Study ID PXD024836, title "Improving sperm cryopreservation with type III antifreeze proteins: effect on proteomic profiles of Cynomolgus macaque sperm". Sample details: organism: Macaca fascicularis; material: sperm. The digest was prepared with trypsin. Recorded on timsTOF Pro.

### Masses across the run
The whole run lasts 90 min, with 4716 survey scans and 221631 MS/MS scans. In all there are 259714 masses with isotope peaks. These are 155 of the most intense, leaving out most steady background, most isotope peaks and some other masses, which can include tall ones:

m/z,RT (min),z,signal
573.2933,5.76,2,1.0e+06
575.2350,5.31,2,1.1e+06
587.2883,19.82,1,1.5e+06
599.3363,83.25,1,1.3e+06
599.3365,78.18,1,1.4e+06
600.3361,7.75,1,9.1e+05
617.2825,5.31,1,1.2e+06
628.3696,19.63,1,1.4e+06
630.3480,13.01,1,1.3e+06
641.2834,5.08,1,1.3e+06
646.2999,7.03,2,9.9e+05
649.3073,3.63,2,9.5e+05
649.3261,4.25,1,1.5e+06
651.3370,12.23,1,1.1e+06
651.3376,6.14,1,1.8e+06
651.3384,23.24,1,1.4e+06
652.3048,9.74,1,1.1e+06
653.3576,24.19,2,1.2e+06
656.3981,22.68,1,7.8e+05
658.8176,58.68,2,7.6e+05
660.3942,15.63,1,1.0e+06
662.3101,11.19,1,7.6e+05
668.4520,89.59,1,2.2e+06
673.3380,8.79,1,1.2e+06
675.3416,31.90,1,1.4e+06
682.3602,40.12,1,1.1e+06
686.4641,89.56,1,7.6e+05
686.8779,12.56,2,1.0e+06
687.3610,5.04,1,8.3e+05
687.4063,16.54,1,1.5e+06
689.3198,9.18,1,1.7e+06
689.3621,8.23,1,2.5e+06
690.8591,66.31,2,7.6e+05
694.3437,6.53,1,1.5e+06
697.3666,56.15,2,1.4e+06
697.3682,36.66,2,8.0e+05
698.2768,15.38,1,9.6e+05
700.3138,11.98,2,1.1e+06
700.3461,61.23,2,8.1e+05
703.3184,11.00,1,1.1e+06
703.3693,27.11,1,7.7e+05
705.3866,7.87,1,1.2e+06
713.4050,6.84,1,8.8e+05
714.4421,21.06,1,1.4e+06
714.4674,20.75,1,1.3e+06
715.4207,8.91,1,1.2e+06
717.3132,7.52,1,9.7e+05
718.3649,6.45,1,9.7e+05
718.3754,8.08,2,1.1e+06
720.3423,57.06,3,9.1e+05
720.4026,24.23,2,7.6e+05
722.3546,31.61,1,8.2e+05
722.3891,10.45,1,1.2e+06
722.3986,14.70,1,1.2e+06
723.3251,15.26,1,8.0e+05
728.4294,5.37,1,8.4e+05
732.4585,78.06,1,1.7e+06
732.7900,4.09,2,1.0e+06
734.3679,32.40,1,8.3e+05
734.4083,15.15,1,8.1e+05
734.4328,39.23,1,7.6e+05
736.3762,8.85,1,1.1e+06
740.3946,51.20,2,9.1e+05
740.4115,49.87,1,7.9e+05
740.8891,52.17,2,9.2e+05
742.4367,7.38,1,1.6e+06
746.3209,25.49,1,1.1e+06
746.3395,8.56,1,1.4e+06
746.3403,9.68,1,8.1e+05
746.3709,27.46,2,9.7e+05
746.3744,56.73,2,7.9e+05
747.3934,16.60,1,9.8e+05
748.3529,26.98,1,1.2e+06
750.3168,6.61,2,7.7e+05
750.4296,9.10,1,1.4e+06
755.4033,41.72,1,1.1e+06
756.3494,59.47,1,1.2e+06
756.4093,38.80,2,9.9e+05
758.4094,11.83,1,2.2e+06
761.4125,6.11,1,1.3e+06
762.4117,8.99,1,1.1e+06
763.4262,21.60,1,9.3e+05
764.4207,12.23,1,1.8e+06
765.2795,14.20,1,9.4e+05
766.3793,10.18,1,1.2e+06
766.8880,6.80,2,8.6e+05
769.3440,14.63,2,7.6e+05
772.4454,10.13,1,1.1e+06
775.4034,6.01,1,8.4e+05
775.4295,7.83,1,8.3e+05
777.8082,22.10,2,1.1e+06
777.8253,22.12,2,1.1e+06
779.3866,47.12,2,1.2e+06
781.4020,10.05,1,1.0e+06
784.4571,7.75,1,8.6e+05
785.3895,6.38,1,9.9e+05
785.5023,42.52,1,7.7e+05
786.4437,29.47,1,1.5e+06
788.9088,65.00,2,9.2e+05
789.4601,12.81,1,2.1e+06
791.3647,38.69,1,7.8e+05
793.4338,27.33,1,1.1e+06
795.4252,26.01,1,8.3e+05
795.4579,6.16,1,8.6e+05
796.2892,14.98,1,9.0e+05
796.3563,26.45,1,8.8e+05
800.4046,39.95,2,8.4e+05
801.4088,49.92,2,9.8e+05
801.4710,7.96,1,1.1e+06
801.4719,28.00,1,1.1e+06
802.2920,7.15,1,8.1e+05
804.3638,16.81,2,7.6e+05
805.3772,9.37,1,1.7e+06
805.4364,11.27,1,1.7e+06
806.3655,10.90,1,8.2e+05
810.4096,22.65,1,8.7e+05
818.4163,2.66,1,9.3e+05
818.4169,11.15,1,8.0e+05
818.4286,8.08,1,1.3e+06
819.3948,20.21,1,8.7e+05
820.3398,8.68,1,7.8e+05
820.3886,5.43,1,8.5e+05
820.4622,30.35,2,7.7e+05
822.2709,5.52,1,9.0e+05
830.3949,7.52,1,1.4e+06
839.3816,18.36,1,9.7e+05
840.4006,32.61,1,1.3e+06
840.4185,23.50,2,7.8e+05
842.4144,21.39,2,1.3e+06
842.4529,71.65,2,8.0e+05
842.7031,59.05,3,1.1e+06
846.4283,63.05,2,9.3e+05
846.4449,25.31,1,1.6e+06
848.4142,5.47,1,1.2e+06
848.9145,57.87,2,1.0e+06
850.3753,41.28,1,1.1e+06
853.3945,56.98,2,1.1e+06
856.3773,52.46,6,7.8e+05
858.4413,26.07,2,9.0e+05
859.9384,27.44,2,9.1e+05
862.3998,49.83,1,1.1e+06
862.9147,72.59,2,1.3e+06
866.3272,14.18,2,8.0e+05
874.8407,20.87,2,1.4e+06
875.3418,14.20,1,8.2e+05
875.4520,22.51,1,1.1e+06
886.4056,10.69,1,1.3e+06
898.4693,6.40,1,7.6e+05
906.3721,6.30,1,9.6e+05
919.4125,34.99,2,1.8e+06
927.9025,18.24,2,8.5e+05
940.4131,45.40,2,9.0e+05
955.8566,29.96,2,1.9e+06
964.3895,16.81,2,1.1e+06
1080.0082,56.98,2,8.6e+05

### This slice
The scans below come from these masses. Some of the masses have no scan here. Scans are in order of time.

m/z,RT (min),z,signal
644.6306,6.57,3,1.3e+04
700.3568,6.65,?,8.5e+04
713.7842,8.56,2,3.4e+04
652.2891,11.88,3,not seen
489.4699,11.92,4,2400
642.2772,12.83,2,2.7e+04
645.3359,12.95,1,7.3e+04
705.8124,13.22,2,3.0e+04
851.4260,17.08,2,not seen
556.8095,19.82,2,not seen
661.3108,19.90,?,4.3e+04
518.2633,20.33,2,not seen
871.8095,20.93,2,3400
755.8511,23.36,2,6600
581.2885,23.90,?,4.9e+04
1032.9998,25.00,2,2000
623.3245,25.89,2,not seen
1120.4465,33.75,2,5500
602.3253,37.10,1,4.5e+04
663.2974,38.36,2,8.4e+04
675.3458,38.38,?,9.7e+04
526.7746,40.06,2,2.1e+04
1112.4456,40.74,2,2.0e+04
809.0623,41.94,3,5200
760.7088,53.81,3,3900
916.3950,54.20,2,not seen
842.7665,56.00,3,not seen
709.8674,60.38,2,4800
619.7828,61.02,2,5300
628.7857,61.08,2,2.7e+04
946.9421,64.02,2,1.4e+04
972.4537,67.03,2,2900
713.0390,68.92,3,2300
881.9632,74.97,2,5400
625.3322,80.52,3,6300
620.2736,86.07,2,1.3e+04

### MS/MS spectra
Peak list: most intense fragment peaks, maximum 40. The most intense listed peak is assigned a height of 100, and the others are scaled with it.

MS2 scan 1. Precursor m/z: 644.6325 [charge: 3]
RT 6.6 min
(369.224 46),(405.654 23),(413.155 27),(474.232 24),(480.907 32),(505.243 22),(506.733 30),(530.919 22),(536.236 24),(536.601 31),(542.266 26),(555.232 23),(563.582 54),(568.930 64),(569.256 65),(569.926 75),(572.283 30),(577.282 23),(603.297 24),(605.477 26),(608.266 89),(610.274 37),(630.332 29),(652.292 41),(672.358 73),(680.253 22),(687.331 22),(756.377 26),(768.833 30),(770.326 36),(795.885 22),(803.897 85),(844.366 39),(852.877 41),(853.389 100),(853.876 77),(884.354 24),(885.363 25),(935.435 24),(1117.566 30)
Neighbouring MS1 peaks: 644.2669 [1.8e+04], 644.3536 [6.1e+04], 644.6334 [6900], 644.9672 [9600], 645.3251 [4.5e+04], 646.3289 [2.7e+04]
Plausible peptides: {"NLPAPHSPPHNPHS[+79.9663]PPR": 0.90}
What each peak is: 369.22 y3, 608.27 y10^2, 630.33 b6, 672.36 y6-H3PO4, 768.83 y13^2, 770.33 y6, 803.90 y15-H3PO4^2, 844.37 y15-NH3^2, 852.88 y15^2, 884.35 y7, 885.36 y7+i, 1117.57 y10-H3PO4

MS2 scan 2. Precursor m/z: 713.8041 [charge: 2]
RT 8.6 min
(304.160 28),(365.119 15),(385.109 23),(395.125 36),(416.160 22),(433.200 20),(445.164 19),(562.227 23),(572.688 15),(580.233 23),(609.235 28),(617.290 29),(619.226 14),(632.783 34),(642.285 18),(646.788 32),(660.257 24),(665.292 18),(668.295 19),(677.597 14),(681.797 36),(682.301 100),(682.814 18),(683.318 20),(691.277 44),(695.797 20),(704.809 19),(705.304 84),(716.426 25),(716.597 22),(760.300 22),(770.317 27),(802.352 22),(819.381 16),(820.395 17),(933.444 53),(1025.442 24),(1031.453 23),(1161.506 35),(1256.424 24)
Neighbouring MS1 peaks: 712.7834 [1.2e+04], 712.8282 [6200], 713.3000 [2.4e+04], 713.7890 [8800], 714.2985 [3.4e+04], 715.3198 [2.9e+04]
Plausible peptides: {"MTDM[+15.9949]LKEEEER": 0.65, "M[+15.9949]TDMLKEEEER": 0.20}
What each peak is, assuming the first: 304.16 y2, 433.20 y3, 562.23 b9^2, 691.28 y5, 704.81 precursor-H2O^2, 705.30 precursor-NH3^2, 802.35 y6-NH3, 819.38 y6

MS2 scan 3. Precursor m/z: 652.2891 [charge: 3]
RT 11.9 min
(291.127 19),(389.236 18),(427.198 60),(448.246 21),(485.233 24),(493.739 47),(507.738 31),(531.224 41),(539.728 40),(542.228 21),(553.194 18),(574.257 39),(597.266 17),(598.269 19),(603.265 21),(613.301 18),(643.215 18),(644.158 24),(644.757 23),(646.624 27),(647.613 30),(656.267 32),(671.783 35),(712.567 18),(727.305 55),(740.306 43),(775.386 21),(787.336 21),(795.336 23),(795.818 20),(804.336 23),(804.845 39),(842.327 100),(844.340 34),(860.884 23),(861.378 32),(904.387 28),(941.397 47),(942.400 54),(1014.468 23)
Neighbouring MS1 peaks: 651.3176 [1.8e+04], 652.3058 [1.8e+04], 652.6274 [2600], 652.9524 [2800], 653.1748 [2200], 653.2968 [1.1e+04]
Plausible peptides: {"FSIQHTYHVDANDHDR": 0.99}
What each peak is: 427.20 y3, 507.74 b8^2, 531.22 y9-NH3^2, 539.73 y9^2, 542.23 y4, 574.26 y14^3, 603.27 y15^3, 613.30 b5, 646.62 precursor-NH3^3, 656.27 y5, 671.78 y11^2, 727.31 y6, 740.31 y12^2, 795.34 y13-H2O^2, 795.82 y13-NH3^2, 804.34 y13^2, 804.85 y13^2+i, 842.33 y7, 860.88 y14^2, 861.38 y14^2+i, 904.39 y15^2, 941.40 y8, 942.40 y8+i, 1014.47 b8

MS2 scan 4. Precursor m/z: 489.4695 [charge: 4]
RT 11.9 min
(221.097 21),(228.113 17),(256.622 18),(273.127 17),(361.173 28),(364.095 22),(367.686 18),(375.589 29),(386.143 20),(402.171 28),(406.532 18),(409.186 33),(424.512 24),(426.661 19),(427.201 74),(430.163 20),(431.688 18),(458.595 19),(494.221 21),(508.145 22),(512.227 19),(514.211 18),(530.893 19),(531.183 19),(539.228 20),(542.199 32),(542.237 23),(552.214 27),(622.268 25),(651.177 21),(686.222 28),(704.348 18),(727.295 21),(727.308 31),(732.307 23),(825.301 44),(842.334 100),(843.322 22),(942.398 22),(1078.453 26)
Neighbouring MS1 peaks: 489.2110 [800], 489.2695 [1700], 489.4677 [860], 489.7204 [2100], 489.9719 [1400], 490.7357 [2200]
Same neutral mass as scan 3, at another charge and at about the same time. Shared peaks include that scan's y3, y4, y6 and y7.
Plausible peptides: {"FSIQHTYHVDANDHDR": 0.85}
What each peak is: 409.19 y3-H2O, 427.20 y3, 542.24 y4, 727.31 y6, 825.30 y7-NH3, 842.33 y7, 1078.45 y9

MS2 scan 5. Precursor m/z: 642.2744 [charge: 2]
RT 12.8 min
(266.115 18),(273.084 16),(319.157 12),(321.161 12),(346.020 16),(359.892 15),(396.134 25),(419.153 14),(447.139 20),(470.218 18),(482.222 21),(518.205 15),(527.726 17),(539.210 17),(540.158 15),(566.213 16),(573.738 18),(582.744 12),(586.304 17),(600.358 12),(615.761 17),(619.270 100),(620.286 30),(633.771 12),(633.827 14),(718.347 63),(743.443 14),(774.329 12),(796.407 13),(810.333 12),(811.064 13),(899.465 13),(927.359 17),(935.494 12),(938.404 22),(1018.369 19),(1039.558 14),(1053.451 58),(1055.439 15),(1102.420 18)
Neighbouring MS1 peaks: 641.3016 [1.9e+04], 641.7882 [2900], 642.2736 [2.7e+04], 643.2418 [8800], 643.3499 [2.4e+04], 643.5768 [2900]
Plausible peptides: {"TEDGYVHYGDK": 0.75}
What each peak is: 319.16 y3, 482.22 y4, 566.21 b5, 582.74 y10-H2O^2, 619.27 y5, 633.77 precursor-NH3^2, 718.35 y6, 1053.45 y9

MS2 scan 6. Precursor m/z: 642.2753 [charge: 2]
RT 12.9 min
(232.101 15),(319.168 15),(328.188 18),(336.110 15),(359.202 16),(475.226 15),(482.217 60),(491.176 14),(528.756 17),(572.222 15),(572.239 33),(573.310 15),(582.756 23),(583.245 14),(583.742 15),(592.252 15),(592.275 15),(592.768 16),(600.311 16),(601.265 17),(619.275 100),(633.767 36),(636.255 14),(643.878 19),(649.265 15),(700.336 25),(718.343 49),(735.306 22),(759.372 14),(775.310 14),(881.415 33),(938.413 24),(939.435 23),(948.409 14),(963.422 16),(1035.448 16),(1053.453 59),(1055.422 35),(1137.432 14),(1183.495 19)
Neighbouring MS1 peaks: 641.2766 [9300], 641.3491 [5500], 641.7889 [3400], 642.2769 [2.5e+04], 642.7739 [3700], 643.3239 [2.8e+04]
Plausible peptides: {"TEDGYVHYGDK": 0.99}
What each peak is: 482.22 y4, 601.27 y5-H2O, 619.28 y5, 633.77 precursor-NH3^2, 700.34 y6-H2O, 718.34 y6, 881.42 y7, 938.41 y8, 1035.45 y9-H2O, 1053.45 y9, 1137.43 b10

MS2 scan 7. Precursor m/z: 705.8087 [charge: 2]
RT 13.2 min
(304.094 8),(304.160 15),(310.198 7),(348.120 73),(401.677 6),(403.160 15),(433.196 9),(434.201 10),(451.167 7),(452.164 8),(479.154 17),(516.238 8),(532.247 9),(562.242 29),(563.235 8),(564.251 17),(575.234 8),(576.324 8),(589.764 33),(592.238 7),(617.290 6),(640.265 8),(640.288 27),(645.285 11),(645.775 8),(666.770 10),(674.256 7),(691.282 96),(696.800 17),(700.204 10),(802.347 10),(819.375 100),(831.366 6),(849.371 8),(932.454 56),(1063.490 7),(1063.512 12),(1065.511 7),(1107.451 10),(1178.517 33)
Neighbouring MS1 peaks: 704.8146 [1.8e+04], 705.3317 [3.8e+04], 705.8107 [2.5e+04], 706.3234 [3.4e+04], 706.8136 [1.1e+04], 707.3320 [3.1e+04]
Plausible peptides: {"MTDMLKEEEER": 0.99}
What each peak is: 304.16 y2, 348.12 b3, 401.68 y6-NH3^2, 433.20 y3, 479.15 b4, 532.25 y8^2, 562.24 y4, 589.76 y9^2, 592.24 b5, 640.29 y10^2, 674.26 y5-NH3, 691.28 y5, 696.80 precursor-H2O^2, 802.35 y6-NH3, 819.38 y6, 831.37 b7-H2O, 849.37 b7, 932.45 y7, 1063.51 y8, 1107.45 b9, 1178.52 y9

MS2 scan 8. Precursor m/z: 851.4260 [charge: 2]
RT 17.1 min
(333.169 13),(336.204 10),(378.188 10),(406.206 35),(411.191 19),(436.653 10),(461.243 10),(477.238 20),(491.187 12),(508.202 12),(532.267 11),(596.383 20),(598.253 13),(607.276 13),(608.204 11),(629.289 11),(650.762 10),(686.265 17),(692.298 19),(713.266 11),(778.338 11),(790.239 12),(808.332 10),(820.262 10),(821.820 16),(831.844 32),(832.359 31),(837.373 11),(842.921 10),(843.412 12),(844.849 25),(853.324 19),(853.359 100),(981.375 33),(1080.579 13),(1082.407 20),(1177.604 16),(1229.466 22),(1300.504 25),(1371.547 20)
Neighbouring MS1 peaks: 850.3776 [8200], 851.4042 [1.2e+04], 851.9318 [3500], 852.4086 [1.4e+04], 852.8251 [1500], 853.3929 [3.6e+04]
Plausible peptides: {"PQNANPPSGQDVPRPK": 0.60}
What each peak is: 411.19 b4, 596.38 y5, 842.92 precursor-NH3^2, 1080.58 y10

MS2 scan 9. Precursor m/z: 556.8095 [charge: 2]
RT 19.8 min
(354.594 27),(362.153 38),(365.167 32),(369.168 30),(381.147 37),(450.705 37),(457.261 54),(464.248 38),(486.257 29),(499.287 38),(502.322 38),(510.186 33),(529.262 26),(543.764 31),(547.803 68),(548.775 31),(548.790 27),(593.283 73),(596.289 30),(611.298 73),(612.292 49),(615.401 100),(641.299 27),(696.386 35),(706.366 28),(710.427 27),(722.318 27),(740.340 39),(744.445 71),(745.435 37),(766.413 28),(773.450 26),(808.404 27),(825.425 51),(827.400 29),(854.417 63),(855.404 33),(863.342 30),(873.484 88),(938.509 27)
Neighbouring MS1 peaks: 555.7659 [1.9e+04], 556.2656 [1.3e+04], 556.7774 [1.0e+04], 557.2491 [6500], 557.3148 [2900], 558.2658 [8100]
Plausible peptides: {"E[-18.0106]KEELELLK": 0.85}
What each peak is: 369.17 b3, 502.32 y4, 547.80 precursor-H2O^2, 593.28 b5-H2O, 611.30 b5, 615.40 y5, 740.34 b6, 744.45 y6, 873.48 y7

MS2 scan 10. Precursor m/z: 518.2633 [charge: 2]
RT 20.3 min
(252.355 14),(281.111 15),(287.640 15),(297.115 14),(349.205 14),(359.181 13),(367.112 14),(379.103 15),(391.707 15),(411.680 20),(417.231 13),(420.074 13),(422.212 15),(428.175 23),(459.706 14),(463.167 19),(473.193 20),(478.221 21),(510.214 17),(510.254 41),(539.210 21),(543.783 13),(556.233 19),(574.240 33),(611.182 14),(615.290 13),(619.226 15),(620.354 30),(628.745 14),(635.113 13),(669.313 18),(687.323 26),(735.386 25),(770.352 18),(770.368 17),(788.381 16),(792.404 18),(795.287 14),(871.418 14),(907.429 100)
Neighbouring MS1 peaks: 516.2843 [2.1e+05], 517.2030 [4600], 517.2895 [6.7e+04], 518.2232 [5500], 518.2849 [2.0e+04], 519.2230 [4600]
Plausible peptides: {"KDGDGTITTK": 0.99}
What each peak is: 349.21 y3, 417.23 int. TITT, 473.19 b5, 556.23 b6-H2O, 574.24 b6, 620.35 y6, 669.31 b7-H2O, 687.32 b7, 735.39 y7, 770.37 b8-H2O, 788.38 b8, 792.40 y8, 871.42 b9-H2O, 907.43 y9

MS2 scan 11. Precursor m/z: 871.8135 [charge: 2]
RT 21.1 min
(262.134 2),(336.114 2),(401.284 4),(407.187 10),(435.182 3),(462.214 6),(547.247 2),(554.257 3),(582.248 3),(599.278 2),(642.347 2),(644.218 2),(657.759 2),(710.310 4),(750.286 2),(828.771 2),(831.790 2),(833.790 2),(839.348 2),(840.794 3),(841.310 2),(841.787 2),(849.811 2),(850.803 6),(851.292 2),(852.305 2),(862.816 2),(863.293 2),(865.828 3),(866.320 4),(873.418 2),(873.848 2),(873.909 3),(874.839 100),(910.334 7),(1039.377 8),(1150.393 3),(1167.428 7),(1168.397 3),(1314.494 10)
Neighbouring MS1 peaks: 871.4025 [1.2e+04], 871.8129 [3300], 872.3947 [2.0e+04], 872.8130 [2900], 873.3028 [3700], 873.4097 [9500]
Plausible peptides: not identified

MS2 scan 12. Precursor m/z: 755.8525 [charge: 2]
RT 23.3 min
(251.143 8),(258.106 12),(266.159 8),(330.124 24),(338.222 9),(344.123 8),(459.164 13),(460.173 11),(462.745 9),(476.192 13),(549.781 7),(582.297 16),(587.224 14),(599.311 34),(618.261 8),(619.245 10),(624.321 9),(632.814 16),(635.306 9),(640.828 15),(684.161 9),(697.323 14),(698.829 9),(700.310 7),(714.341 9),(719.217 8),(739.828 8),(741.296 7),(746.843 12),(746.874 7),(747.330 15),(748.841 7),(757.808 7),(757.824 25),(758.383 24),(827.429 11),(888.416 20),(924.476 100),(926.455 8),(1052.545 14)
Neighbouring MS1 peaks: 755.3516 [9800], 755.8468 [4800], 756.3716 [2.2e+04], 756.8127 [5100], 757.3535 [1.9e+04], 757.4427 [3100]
Plausible peptides: {"DDVEQPLDHSSLR": 0.99}
What each peak is: 258.11 int. EQ, 330.12 b3, 459.16 b4, 462.75 y8^2, 582.30 y5-NH3, 587.22 b5, 599.31 y5, 640.83 y11^2, 697.32 y6-NH3, 714.34 y6, 746.84 precursor-H2O^2, 747.33 precursor-NH3^2, 827.43 y7, 924.48 y8, 1052.55 y9

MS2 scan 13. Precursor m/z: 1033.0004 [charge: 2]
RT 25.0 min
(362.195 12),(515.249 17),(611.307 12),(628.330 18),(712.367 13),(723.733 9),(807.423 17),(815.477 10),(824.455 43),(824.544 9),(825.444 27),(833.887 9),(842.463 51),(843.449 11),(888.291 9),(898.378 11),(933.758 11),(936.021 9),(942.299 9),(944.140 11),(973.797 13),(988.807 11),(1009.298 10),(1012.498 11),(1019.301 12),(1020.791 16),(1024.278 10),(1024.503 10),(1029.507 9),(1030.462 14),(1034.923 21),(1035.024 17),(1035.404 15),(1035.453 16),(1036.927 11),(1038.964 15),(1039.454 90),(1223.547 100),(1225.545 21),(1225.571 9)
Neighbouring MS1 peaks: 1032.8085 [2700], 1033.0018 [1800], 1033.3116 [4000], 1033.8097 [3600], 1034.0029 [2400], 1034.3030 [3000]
Plausible peptides: {"SQK[+43.0058]QITIPSQEQEYSQK": 0.30, "[+43.0058]-SQKQITIPSQEQEYSQK": 0.05}
What each peak is, assuming the first: 362.20 y3, 515.25 b4, 611.31 b5-NH3, 628.33 b5, 824.46 b7-H2O, 825.44 b7-NH3, 842.46 b7, 1039.45 y8, 1223.55 y10

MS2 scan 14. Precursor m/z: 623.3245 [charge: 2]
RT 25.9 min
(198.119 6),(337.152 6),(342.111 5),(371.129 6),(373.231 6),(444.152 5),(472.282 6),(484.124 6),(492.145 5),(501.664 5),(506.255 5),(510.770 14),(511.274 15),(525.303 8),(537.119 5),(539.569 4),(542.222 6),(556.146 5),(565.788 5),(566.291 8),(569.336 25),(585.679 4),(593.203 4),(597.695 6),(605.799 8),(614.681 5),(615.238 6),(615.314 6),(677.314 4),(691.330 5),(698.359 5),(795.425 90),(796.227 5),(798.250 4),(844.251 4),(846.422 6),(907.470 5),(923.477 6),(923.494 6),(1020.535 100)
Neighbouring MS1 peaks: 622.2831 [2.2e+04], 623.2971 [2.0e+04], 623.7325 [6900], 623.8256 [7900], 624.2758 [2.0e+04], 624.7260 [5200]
Plausible peptides: {"PQPQPEPTPVR": 0.99}
What each peak is: 198.12 a2, 472.28 y4, 510.77 y9^2, 511.27 y9^2+i, 565.79 y10-H2O^2, 566.29 y10-NH3^2, 569.34 y5, 677.31 b6, 795.43 y7, 923.49 y8, 1020.54 y9

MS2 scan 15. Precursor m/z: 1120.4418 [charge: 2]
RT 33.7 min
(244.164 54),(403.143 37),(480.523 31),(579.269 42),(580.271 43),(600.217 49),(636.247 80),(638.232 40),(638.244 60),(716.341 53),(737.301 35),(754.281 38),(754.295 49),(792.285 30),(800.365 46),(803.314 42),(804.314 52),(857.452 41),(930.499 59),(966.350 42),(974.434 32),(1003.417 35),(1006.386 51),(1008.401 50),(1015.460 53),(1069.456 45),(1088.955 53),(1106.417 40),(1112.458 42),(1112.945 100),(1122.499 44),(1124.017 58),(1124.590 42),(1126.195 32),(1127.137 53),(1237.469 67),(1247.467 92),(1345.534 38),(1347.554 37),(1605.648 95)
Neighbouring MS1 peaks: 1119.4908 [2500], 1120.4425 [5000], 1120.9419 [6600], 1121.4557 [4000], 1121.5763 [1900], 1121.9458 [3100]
Plausible peptides: {"VEDYEPYPDEGM[+15.9949]GYGDYPK": 0.90}
What each peak is: 244.16 y2, 579.27 y5, 636.25 b5, 754.30 y13^2, 1003.42 y9, 1006.39 y17^2, 1237.47 b10, 1247.47 y11

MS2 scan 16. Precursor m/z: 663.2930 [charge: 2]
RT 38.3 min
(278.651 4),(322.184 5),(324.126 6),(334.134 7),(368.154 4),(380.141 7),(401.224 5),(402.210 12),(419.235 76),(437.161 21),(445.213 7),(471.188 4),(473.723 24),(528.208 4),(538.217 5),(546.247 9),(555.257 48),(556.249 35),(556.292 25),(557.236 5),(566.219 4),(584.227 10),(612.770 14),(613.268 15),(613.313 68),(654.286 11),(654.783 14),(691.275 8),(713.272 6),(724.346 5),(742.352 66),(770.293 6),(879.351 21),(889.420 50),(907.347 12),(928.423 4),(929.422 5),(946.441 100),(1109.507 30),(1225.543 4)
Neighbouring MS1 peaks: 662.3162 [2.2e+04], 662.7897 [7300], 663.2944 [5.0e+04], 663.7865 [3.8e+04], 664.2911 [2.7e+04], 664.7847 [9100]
Plausible peptides: {"TDYGFEGHPFR": 0.99}
What each peak is: 322.18 y2, 324.13 int. EGH, 334.13 int. GFE, 368.15 int. YGF, 380.14 b3, 401.22 y3-H2O, 402.21 y3-NH3, 419.24 y3, 437.16 b4, 445.21 y7^2, 473.72 y8^2, 546.25 y9-H2O^2, 555.26 y9^2, 556.29 y4, 566.22 b5-H2O, 584.23 b5, 612.77 y10^2, 613.27 y10^2+i, 613.31 y5, 654.29 precursor-H2O^2, 654.78 precursor-NH3^2, 713.27 b6, 724.35 y6-H2O, 742.35 y6, 770.29 b7, 879.35 a8, 889.42 y7, 907.35 b8, 928.42 y8-H2O, 929.42 y8-NH3, 946.44 y8, 1109.51 y9

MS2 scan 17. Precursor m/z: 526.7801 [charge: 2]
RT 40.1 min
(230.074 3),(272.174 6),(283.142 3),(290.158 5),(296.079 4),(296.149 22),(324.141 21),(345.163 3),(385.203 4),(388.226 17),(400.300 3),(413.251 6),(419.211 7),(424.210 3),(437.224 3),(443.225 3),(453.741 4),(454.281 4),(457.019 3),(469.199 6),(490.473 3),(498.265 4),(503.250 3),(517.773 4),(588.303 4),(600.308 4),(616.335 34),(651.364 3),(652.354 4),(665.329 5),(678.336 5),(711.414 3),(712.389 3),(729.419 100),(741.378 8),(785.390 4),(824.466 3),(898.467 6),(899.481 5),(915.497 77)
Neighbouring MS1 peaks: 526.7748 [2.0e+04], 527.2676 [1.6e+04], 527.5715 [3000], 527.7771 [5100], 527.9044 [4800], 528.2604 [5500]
Plausible peptides: {"HWLLDNVR": 0.99}
What each peak is: 230.07 int. DN, 296.15 a2, 324.14 b2, 388.23 y3, 413.25 int. WLL, 419.21 b3-H2O, 437.22 b3, 503.25 y4, 517.77 precursor-H2O^2, 616.34 y5, 665.33 b5, 711.41 y6-H2O, 712.39 y6-NH3, 729.42 y6, 898.47 y7-NH3, 915.50 y7

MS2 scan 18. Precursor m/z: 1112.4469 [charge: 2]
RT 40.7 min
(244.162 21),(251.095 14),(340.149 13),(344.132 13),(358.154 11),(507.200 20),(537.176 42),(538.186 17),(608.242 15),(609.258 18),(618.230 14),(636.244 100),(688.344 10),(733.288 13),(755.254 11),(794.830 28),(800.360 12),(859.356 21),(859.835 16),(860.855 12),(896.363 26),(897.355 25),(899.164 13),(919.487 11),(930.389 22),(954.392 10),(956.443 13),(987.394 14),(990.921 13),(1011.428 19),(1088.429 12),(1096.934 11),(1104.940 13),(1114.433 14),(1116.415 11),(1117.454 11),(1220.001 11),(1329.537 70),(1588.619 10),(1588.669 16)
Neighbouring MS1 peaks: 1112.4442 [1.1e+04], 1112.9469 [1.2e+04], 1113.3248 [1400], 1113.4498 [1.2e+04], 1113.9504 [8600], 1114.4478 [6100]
Plausible peptides: {"VEDYEPYPDEGMGYGDYPK": 0.90}
What each peak is: 244.16 y2, 507.20 b4, 537.18 int. EDYE, 618.23 b5-H2O, 636.24 b5, 733.29 b6, 794.83 y14^2, 859.36 y15^2, 896.36 b7, 930.39 y8, 1588.67 y14

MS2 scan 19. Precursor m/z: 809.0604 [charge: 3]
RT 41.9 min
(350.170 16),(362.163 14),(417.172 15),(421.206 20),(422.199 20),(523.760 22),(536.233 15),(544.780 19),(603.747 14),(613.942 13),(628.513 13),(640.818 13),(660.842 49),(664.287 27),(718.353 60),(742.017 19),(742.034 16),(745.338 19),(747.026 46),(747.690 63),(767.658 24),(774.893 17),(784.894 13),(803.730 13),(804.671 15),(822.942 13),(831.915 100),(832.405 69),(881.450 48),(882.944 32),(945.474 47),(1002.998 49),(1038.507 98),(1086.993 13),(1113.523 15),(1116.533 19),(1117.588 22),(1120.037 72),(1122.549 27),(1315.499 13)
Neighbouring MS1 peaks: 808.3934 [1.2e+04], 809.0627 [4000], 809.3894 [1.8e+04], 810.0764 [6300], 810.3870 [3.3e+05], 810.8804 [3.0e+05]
Plausible peptides: {"SVYADQVNIDYLM[+15.9949]NRPQNLR": 0.90}
What each peak is: 350.17 b3, 421.21 b4, 536.23 b5, 660.84 y10^2, 664.29 b6, 718.35 y11^2, 745.34 b7-H2O, 747.03 y18^3, 774.89 y12^2, 831.92 y13^2, 881.45 y14^2, 945.47 y15^2, 1003.00 y16^2, 1038.51 y17^2, 1120.04 y18^2

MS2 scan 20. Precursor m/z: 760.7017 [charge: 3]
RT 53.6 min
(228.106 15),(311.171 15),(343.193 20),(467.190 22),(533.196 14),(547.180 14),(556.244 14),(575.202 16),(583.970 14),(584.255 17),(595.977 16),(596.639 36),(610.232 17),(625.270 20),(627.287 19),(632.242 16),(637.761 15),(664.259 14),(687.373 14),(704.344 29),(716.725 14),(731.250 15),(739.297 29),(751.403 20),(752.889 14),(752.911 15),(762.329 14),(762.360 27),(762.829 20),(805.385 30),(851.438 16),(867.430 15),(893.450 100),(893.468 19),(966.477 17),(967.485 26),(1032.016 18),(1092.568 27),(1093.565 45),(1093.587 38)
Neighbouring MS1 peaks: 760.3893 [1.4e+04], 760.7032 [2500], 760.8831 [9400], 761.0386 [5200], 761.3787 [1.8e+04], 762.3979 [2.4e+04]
Plausible peptides: {"SMEFPVNINTTQITTAYGHR": 0.60}
What each peak is: 704.34 y6, 805.39 y7, 893.47 y16^2

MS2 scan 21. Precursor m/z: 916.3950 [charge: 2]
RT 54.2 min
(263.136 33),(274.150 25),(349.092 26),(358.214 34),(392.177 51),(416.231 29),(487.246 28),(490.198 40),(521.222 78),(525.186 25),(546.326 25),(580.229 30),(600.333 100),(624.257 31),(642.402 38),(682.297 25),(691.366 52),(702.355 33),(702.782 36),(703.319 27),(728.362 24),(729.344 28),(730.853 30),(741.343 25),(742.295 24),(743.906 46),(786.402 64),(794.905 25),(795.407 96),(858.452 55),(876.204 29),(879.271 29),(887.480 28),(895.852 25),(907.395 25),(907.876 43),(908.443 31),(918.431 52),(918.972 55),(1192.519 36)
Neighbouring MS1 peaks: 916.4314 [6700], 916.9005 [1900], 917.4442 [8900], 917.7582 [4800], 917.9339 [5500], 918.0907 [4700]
Plausible peptides: {"YVEEMYC[+57.0215]AWLENPK": 0.99}
What each peak is: 263.14 b2, 358.21 y3, 392.18 b3, 487.25 y4, 521.22 b4, 600.33 y5, 786.40 y6, 907.40 precursor-H2O^2, 907.88 precursor-NH3^2

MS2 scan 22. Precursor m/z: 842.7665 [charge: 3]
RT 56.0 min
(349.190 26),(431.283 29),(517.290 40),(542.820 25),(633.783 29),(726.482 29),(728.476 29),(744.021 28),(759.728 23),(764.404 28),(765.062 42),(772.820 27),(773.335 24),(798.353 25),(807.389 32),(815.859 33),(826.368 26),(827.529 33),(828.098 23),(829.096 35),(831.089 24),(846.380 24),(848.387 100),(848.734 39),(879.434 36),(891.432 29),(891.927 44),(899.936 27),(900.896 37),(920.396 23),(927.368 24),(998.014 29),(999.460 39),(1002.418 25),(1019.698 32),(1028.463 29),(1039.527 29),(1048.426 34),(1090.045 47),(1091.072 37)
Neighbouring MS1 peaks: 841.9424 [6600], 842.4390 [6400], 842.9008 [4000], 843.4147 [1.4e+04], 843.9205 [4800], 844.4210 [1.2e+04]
Plausible peptides: {"AYITDGGLNHVWDQETPVVLKK[+43.0058]": 0.30, "AYITDGGLNHVWDQETPVVLK[+43.0058]K": 0.05}
What each peak is, assuming the first: 542.82 y9^2, 726.48 y6, 827.53 y7, 900.90 b16^2, 1039.53 y18^2, 1090.05 y19^2

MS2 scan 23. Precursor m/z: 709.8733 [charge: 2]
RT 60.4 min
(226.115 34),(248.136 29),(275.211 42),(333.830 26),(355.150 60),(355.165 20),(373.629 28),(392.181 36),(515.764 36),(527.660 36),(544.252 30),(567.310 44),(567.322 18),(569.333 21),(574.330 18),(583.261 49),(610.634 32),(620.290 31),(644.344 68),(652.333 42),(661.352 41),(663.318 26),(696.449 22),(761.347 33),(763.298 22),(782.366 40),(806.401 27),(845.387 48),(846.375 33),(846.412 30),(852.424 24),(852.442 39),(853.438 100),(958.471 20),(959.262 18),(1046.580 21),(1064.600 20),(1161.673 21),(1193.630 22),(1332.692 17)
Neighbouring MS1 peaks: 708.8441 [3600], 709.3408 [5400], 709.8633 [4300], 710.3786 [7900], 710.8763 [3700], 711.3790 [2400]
Plausible peptides: {"PQEIVDYIADKK": 0.99}
What each peak is: 226.12 b2, 275.21 y2, 355.17 b3, 392.18 int. DYI, 567.31 b5, 661.35 y11^2, 852.44 y7, 958.47 b8, 1046.58 y9-H2O, 1064.60 y9, 1193.63 y10

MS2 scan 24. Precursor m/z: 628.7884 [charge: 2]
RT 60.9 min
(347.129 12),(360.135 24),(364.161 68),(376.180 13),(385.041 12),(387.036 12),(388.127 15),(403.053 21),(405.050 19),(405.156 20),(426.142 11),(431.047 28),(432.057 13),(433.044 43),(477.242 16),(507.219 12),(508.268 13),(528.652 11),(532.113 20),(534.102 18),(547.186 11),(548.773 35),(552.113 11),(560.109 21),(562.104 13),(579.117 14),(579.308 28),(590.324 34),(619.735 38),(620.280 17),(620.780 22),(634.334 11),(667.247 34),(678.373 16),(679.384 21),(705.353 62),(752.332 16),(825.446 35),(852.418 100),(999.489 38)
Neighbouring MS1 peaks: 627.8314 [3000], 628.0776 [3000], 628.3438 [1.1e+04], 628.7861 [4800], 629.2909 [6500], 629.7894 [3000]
Plausible peptides: {"C[+57.0215]PFFDILC[+57.0215]GK": 0.99}
What each peak is: 347.13 y3-NH3, 364.16 y3, 376.18 int. FDI, 405.16 b3, 477.24 y4, 507.22 int. PFFD, 548.77 y9^2, 590.32 y5, 620.28 precursor-NH3^2, 620.78 precursor-NH3^2+i, 667.25 b5, 705.35 y6, 852.42 y7, 999.49 y8

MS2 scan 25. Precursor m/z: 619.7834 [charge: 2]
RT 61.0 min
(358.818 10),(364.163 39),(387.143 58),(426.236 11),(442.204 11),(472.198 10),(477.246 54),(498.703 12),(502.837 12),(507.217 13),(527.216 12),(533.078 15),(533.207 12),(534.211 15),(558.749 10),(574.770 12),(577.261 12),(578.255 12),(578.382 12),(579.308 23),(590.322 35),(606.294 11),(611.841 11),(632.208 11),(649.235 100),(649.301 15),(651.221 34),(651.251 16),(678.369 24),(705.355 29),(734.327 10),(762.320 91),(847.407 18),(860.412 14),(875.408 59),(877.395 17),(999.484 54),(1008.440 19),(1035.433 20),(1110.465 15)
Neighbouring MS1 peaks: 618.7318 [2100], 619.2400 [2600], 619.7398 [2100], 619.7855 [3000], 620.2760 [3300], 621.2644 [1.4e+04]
Plausible peptides: no confident match

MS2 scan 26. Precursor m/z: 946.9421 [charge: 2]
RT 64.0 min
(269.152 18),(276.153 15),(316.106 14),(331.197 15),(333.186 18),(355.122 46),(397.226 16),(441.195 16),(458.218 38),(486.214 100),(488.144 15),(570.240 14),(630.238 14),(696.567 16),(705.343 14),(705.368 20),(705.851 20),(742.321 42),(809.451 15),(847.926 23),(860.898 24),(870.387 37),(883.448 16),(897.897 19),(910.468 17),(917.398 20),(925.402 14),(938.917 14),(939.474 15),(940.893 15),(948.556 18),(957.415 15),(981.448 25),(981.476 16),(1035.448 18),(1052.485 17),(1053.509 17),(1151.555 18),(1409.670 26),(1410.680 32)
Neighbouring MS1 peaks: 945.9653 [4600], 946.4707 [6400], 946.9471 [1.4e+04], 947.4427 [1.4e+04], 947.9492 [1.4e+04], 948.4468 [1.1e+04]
Plausible peptides: {"GPQIC[+57.0215]WVAGWGYIEEK": 0.90}
What each peak is: 276.15 y2, 742.32 b6, 860.90 y14-H2O^2, 981.45 y8, 1035.45 y9-NH3, 1052.49 y9, 1151.56 y10

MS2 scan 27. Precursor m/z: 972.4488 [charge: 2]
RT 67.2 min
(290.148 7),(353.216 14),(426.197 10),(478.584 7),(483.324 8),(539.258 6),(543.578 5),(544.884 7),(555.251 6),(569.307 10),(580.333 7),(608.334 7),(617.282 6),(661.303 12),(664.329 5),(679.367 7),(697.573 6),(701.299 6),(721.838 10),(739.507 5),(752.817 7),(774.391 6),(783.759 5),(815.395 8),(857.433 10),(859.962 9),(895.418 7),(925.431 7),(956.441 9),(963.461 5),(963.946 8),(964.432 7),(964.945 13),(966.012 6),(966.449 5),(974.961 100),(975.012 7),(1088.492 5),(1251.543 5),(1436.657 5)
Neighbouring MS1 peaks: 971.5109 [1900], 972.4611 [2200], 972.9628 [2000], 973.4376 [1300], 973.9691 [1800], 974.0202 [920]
Plausible peptides: {"GGIVLANAC[+57.0215]GPC[+57.0215]IGQWDR": 0.75}
What each peak is: 290.15 y2, 608.33 b7-NH3, 661.30 y5, 679.37 b8-NH3, 752.82 y13^2, 774.39 y6, 963.46 precursor-H2O^2, 963.95 precursor-NH3^2, 1088.49 y9

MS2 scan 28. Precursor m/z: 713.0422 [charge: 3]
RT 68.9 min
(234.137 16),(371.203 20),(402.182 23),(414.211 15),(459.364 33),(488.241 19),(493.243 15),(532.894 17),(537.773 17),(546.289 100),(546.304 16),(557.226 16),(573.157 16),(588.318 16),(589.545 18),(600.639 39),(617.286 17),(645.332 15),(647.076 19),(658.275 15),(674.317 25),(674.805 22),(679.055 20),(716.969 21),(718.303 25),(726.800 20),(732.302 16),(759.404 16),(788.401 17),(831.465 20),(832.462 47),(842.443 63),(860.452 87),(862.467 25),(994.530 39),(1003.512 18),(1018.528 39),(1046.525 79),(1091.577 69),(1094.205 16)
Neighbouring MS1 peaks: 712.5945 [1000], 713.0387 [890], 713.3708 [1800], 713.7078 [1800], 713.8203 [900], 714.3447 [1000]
Plausible peptides: {"RPGIYTATWPYLNWIASK": 0.90}
What each peak is: 371.20 b7-H2O^2, 414.21 int. LNW, 537.77 y9-NH3^2, 546.30 y9^2, 759.40 b7, 831.47 y7, 832.46 a8, 842.44 b8-H2O, 860.45 b8, 994.53 y8, 1046.53 b9, 1091.58 y9

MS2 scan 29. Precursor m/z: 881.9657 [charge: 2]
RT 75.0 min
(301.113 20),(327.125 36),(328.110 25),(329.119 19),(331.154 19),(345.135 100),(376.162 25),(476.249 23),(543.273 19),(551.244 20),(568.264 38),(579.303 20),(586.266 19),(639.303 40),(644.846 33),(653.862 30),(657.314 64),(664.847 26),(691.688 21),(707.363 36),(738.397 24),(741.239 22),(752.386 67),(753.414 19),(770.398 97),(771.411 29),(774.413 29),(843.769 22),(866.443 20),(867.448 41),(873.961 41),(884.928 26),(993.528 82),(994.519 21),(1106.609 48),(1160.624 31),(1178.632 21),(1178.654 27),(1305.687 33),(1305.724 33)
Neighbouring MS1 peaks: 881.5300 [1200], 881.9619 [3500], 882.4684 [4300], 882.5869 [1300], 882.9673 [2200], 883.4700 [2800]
Plausible peptides: {"NTELQALLQQYLNSK": 0.90}
What each peak is: 327.13 b3-H2O, 328.11 b3-NH3, 331.15 y3-NH3, 345.14 b3, 568.26 b5-H2O, 639.30 b6-H2O, 644.85 y11-NH3^2, 657.31 b6, 752.39 y6, 770.40 b7, 774.41 y13^2, 866.44 b8-NH3, 993.53 y8, 994.52 b9-NH3, 1106.61 y9, 1160.62 y10-NH3, 1305.69 y11

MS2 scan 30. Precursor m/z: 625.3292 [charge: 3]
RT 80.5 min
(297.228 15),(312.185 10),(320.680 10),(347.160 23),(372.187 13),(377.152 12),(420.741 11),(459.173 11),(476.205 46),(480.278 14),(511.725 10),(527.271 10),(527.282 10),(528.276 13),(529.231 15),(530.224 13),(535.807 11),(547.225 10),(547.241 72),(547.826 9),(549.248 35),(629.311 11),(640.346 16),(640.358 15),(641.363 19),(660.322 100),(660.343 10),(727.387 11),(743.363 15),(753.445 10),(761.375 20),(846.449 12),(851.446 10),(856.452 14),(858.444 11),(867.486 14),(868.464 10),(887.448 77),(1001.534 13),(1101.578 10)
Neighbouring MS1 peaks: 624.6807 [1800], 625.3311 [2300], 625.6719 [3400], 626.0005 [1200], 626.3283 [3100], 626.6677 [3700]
Plausible peptides: {"FSPLTTNLINLLAEN[+0.9840]GR": 0.40}
What each peak is: 347.16 y3, 476.21 y4, 528.28 b5-H2O, 529.23 y5-H2O, 547.24 y5, 640.36 int. PLTTNL, 660.32 y6, 743.36 b7-H2O, 761.38 b7, 856.45 b8-H2O, 887.45 y8, 1101.58 b10

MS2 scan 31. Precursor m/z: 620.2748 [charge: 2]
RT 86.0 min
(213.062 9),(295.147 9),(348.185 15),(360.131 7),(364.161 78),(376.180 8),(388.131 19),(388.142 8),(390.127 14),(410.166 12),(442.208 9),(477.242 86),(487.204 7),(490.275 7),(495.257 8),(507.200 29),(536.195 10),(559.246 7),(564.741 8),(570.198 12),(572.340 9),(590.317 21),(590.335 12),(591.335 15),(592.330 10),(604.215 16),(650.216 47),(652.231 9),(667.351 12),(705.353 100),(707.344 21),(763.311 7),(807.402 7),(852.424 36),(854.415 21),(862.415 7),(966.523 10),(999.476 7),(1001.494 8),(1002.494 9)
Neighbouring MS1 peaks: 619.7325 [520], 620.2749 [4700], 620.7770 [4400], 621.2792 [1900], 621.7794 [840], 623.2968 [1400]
Relative to scan 24, this peptide measures about 17.03 Da lighter. Shared peaks include scan 24's y3, y4, y5, y6, y7 and y8. Moved by the same mass: that scan's b3 to 388.13, b5 to 650.22.
Plausible peptides: {"C[+39.9949]PFFDILC[+57.0215]GK": 0.75}
What each peak is: 360.13 a3, 364.16 y3, 388.13 b3, 410.17 int. FFD, 477.24 y4, 590.34 y5, 650.22 b5, 705.35 y6, 763.31 b6, 852.42 y7, 999.48 y8

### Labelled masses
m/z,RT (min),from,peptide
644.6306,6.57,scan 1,NLPAPHSPPHNPHS[+79.9663]PPR
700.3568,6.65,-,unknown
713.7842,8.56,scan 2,MTDM[+15.9949]LKEEEER (site uncertain)
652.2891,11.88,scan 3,FSIQHTYHVDANDHDR
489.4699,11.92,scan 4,FSIQHTYHVDANDHDR
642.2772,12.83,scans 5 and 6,TEDGYVHYGDK
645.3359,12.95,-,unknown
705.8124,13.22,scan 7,MTDMLKEEEER
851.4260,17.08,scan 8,PQNANPPSGQDVPRPK (uncertain)
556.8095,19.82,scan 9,E[-18.0106]KEELELLK
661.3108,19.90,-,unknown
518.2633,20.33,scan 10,KDGDGTITTK
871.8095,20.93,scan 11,unknown
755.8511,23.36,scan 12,DDVEQPLDHSSLR
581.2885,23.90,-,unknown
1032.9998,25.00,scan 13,SQK[+43.0058]QITIPSQEQEYSQK (only a guess)
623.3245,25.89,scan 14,PQPQPEPTPVR
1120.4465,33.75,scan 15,VEDYEPYPDEGM[+15.9949]GYGDYPK
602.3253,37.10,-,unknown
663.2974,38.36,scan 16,TDYGFEGHPFR
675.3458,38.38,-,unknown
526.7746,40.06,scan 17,HWLLDNVR
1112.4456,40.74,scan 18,VEDYEPYPDEGMGYGDYPK
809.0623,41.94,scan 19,SVYADQVNIDYLM[+15.9949]NRPQNLR
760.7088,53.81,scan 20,SMEFPVNINTTQITTAYGHR (uncertain)
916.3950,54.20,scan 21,YVEEMYC[+57.0215]AWLENPK
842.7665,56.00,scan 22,AYITDGGLNHVWDQETPVVLKK[+43.0058] (only a guess)
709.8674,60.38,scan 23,PQEIVDYIADKK
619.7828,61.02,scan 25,unknown
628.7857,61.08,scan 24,C[+57.0215]PFFDILC[+57.0215]GK
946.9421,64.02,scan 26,GPQIC[+57.0215]WVAGWGYIEEK
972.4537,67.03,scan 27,GGIVLANAC[+57.0215]GPC[+57.0215]IGQWDR (uncertain)
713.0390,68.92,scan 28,RPGIYTATWPYLNWIASK
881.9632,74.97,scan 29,NTELQALLQQYLNSK
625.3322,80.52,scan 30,FSPLTTNLINLLAEN[+0.9840]GR (only a guess)
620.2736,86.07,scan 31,C[+39.9949]PFFDILC[+57.0215]GK (uncertain)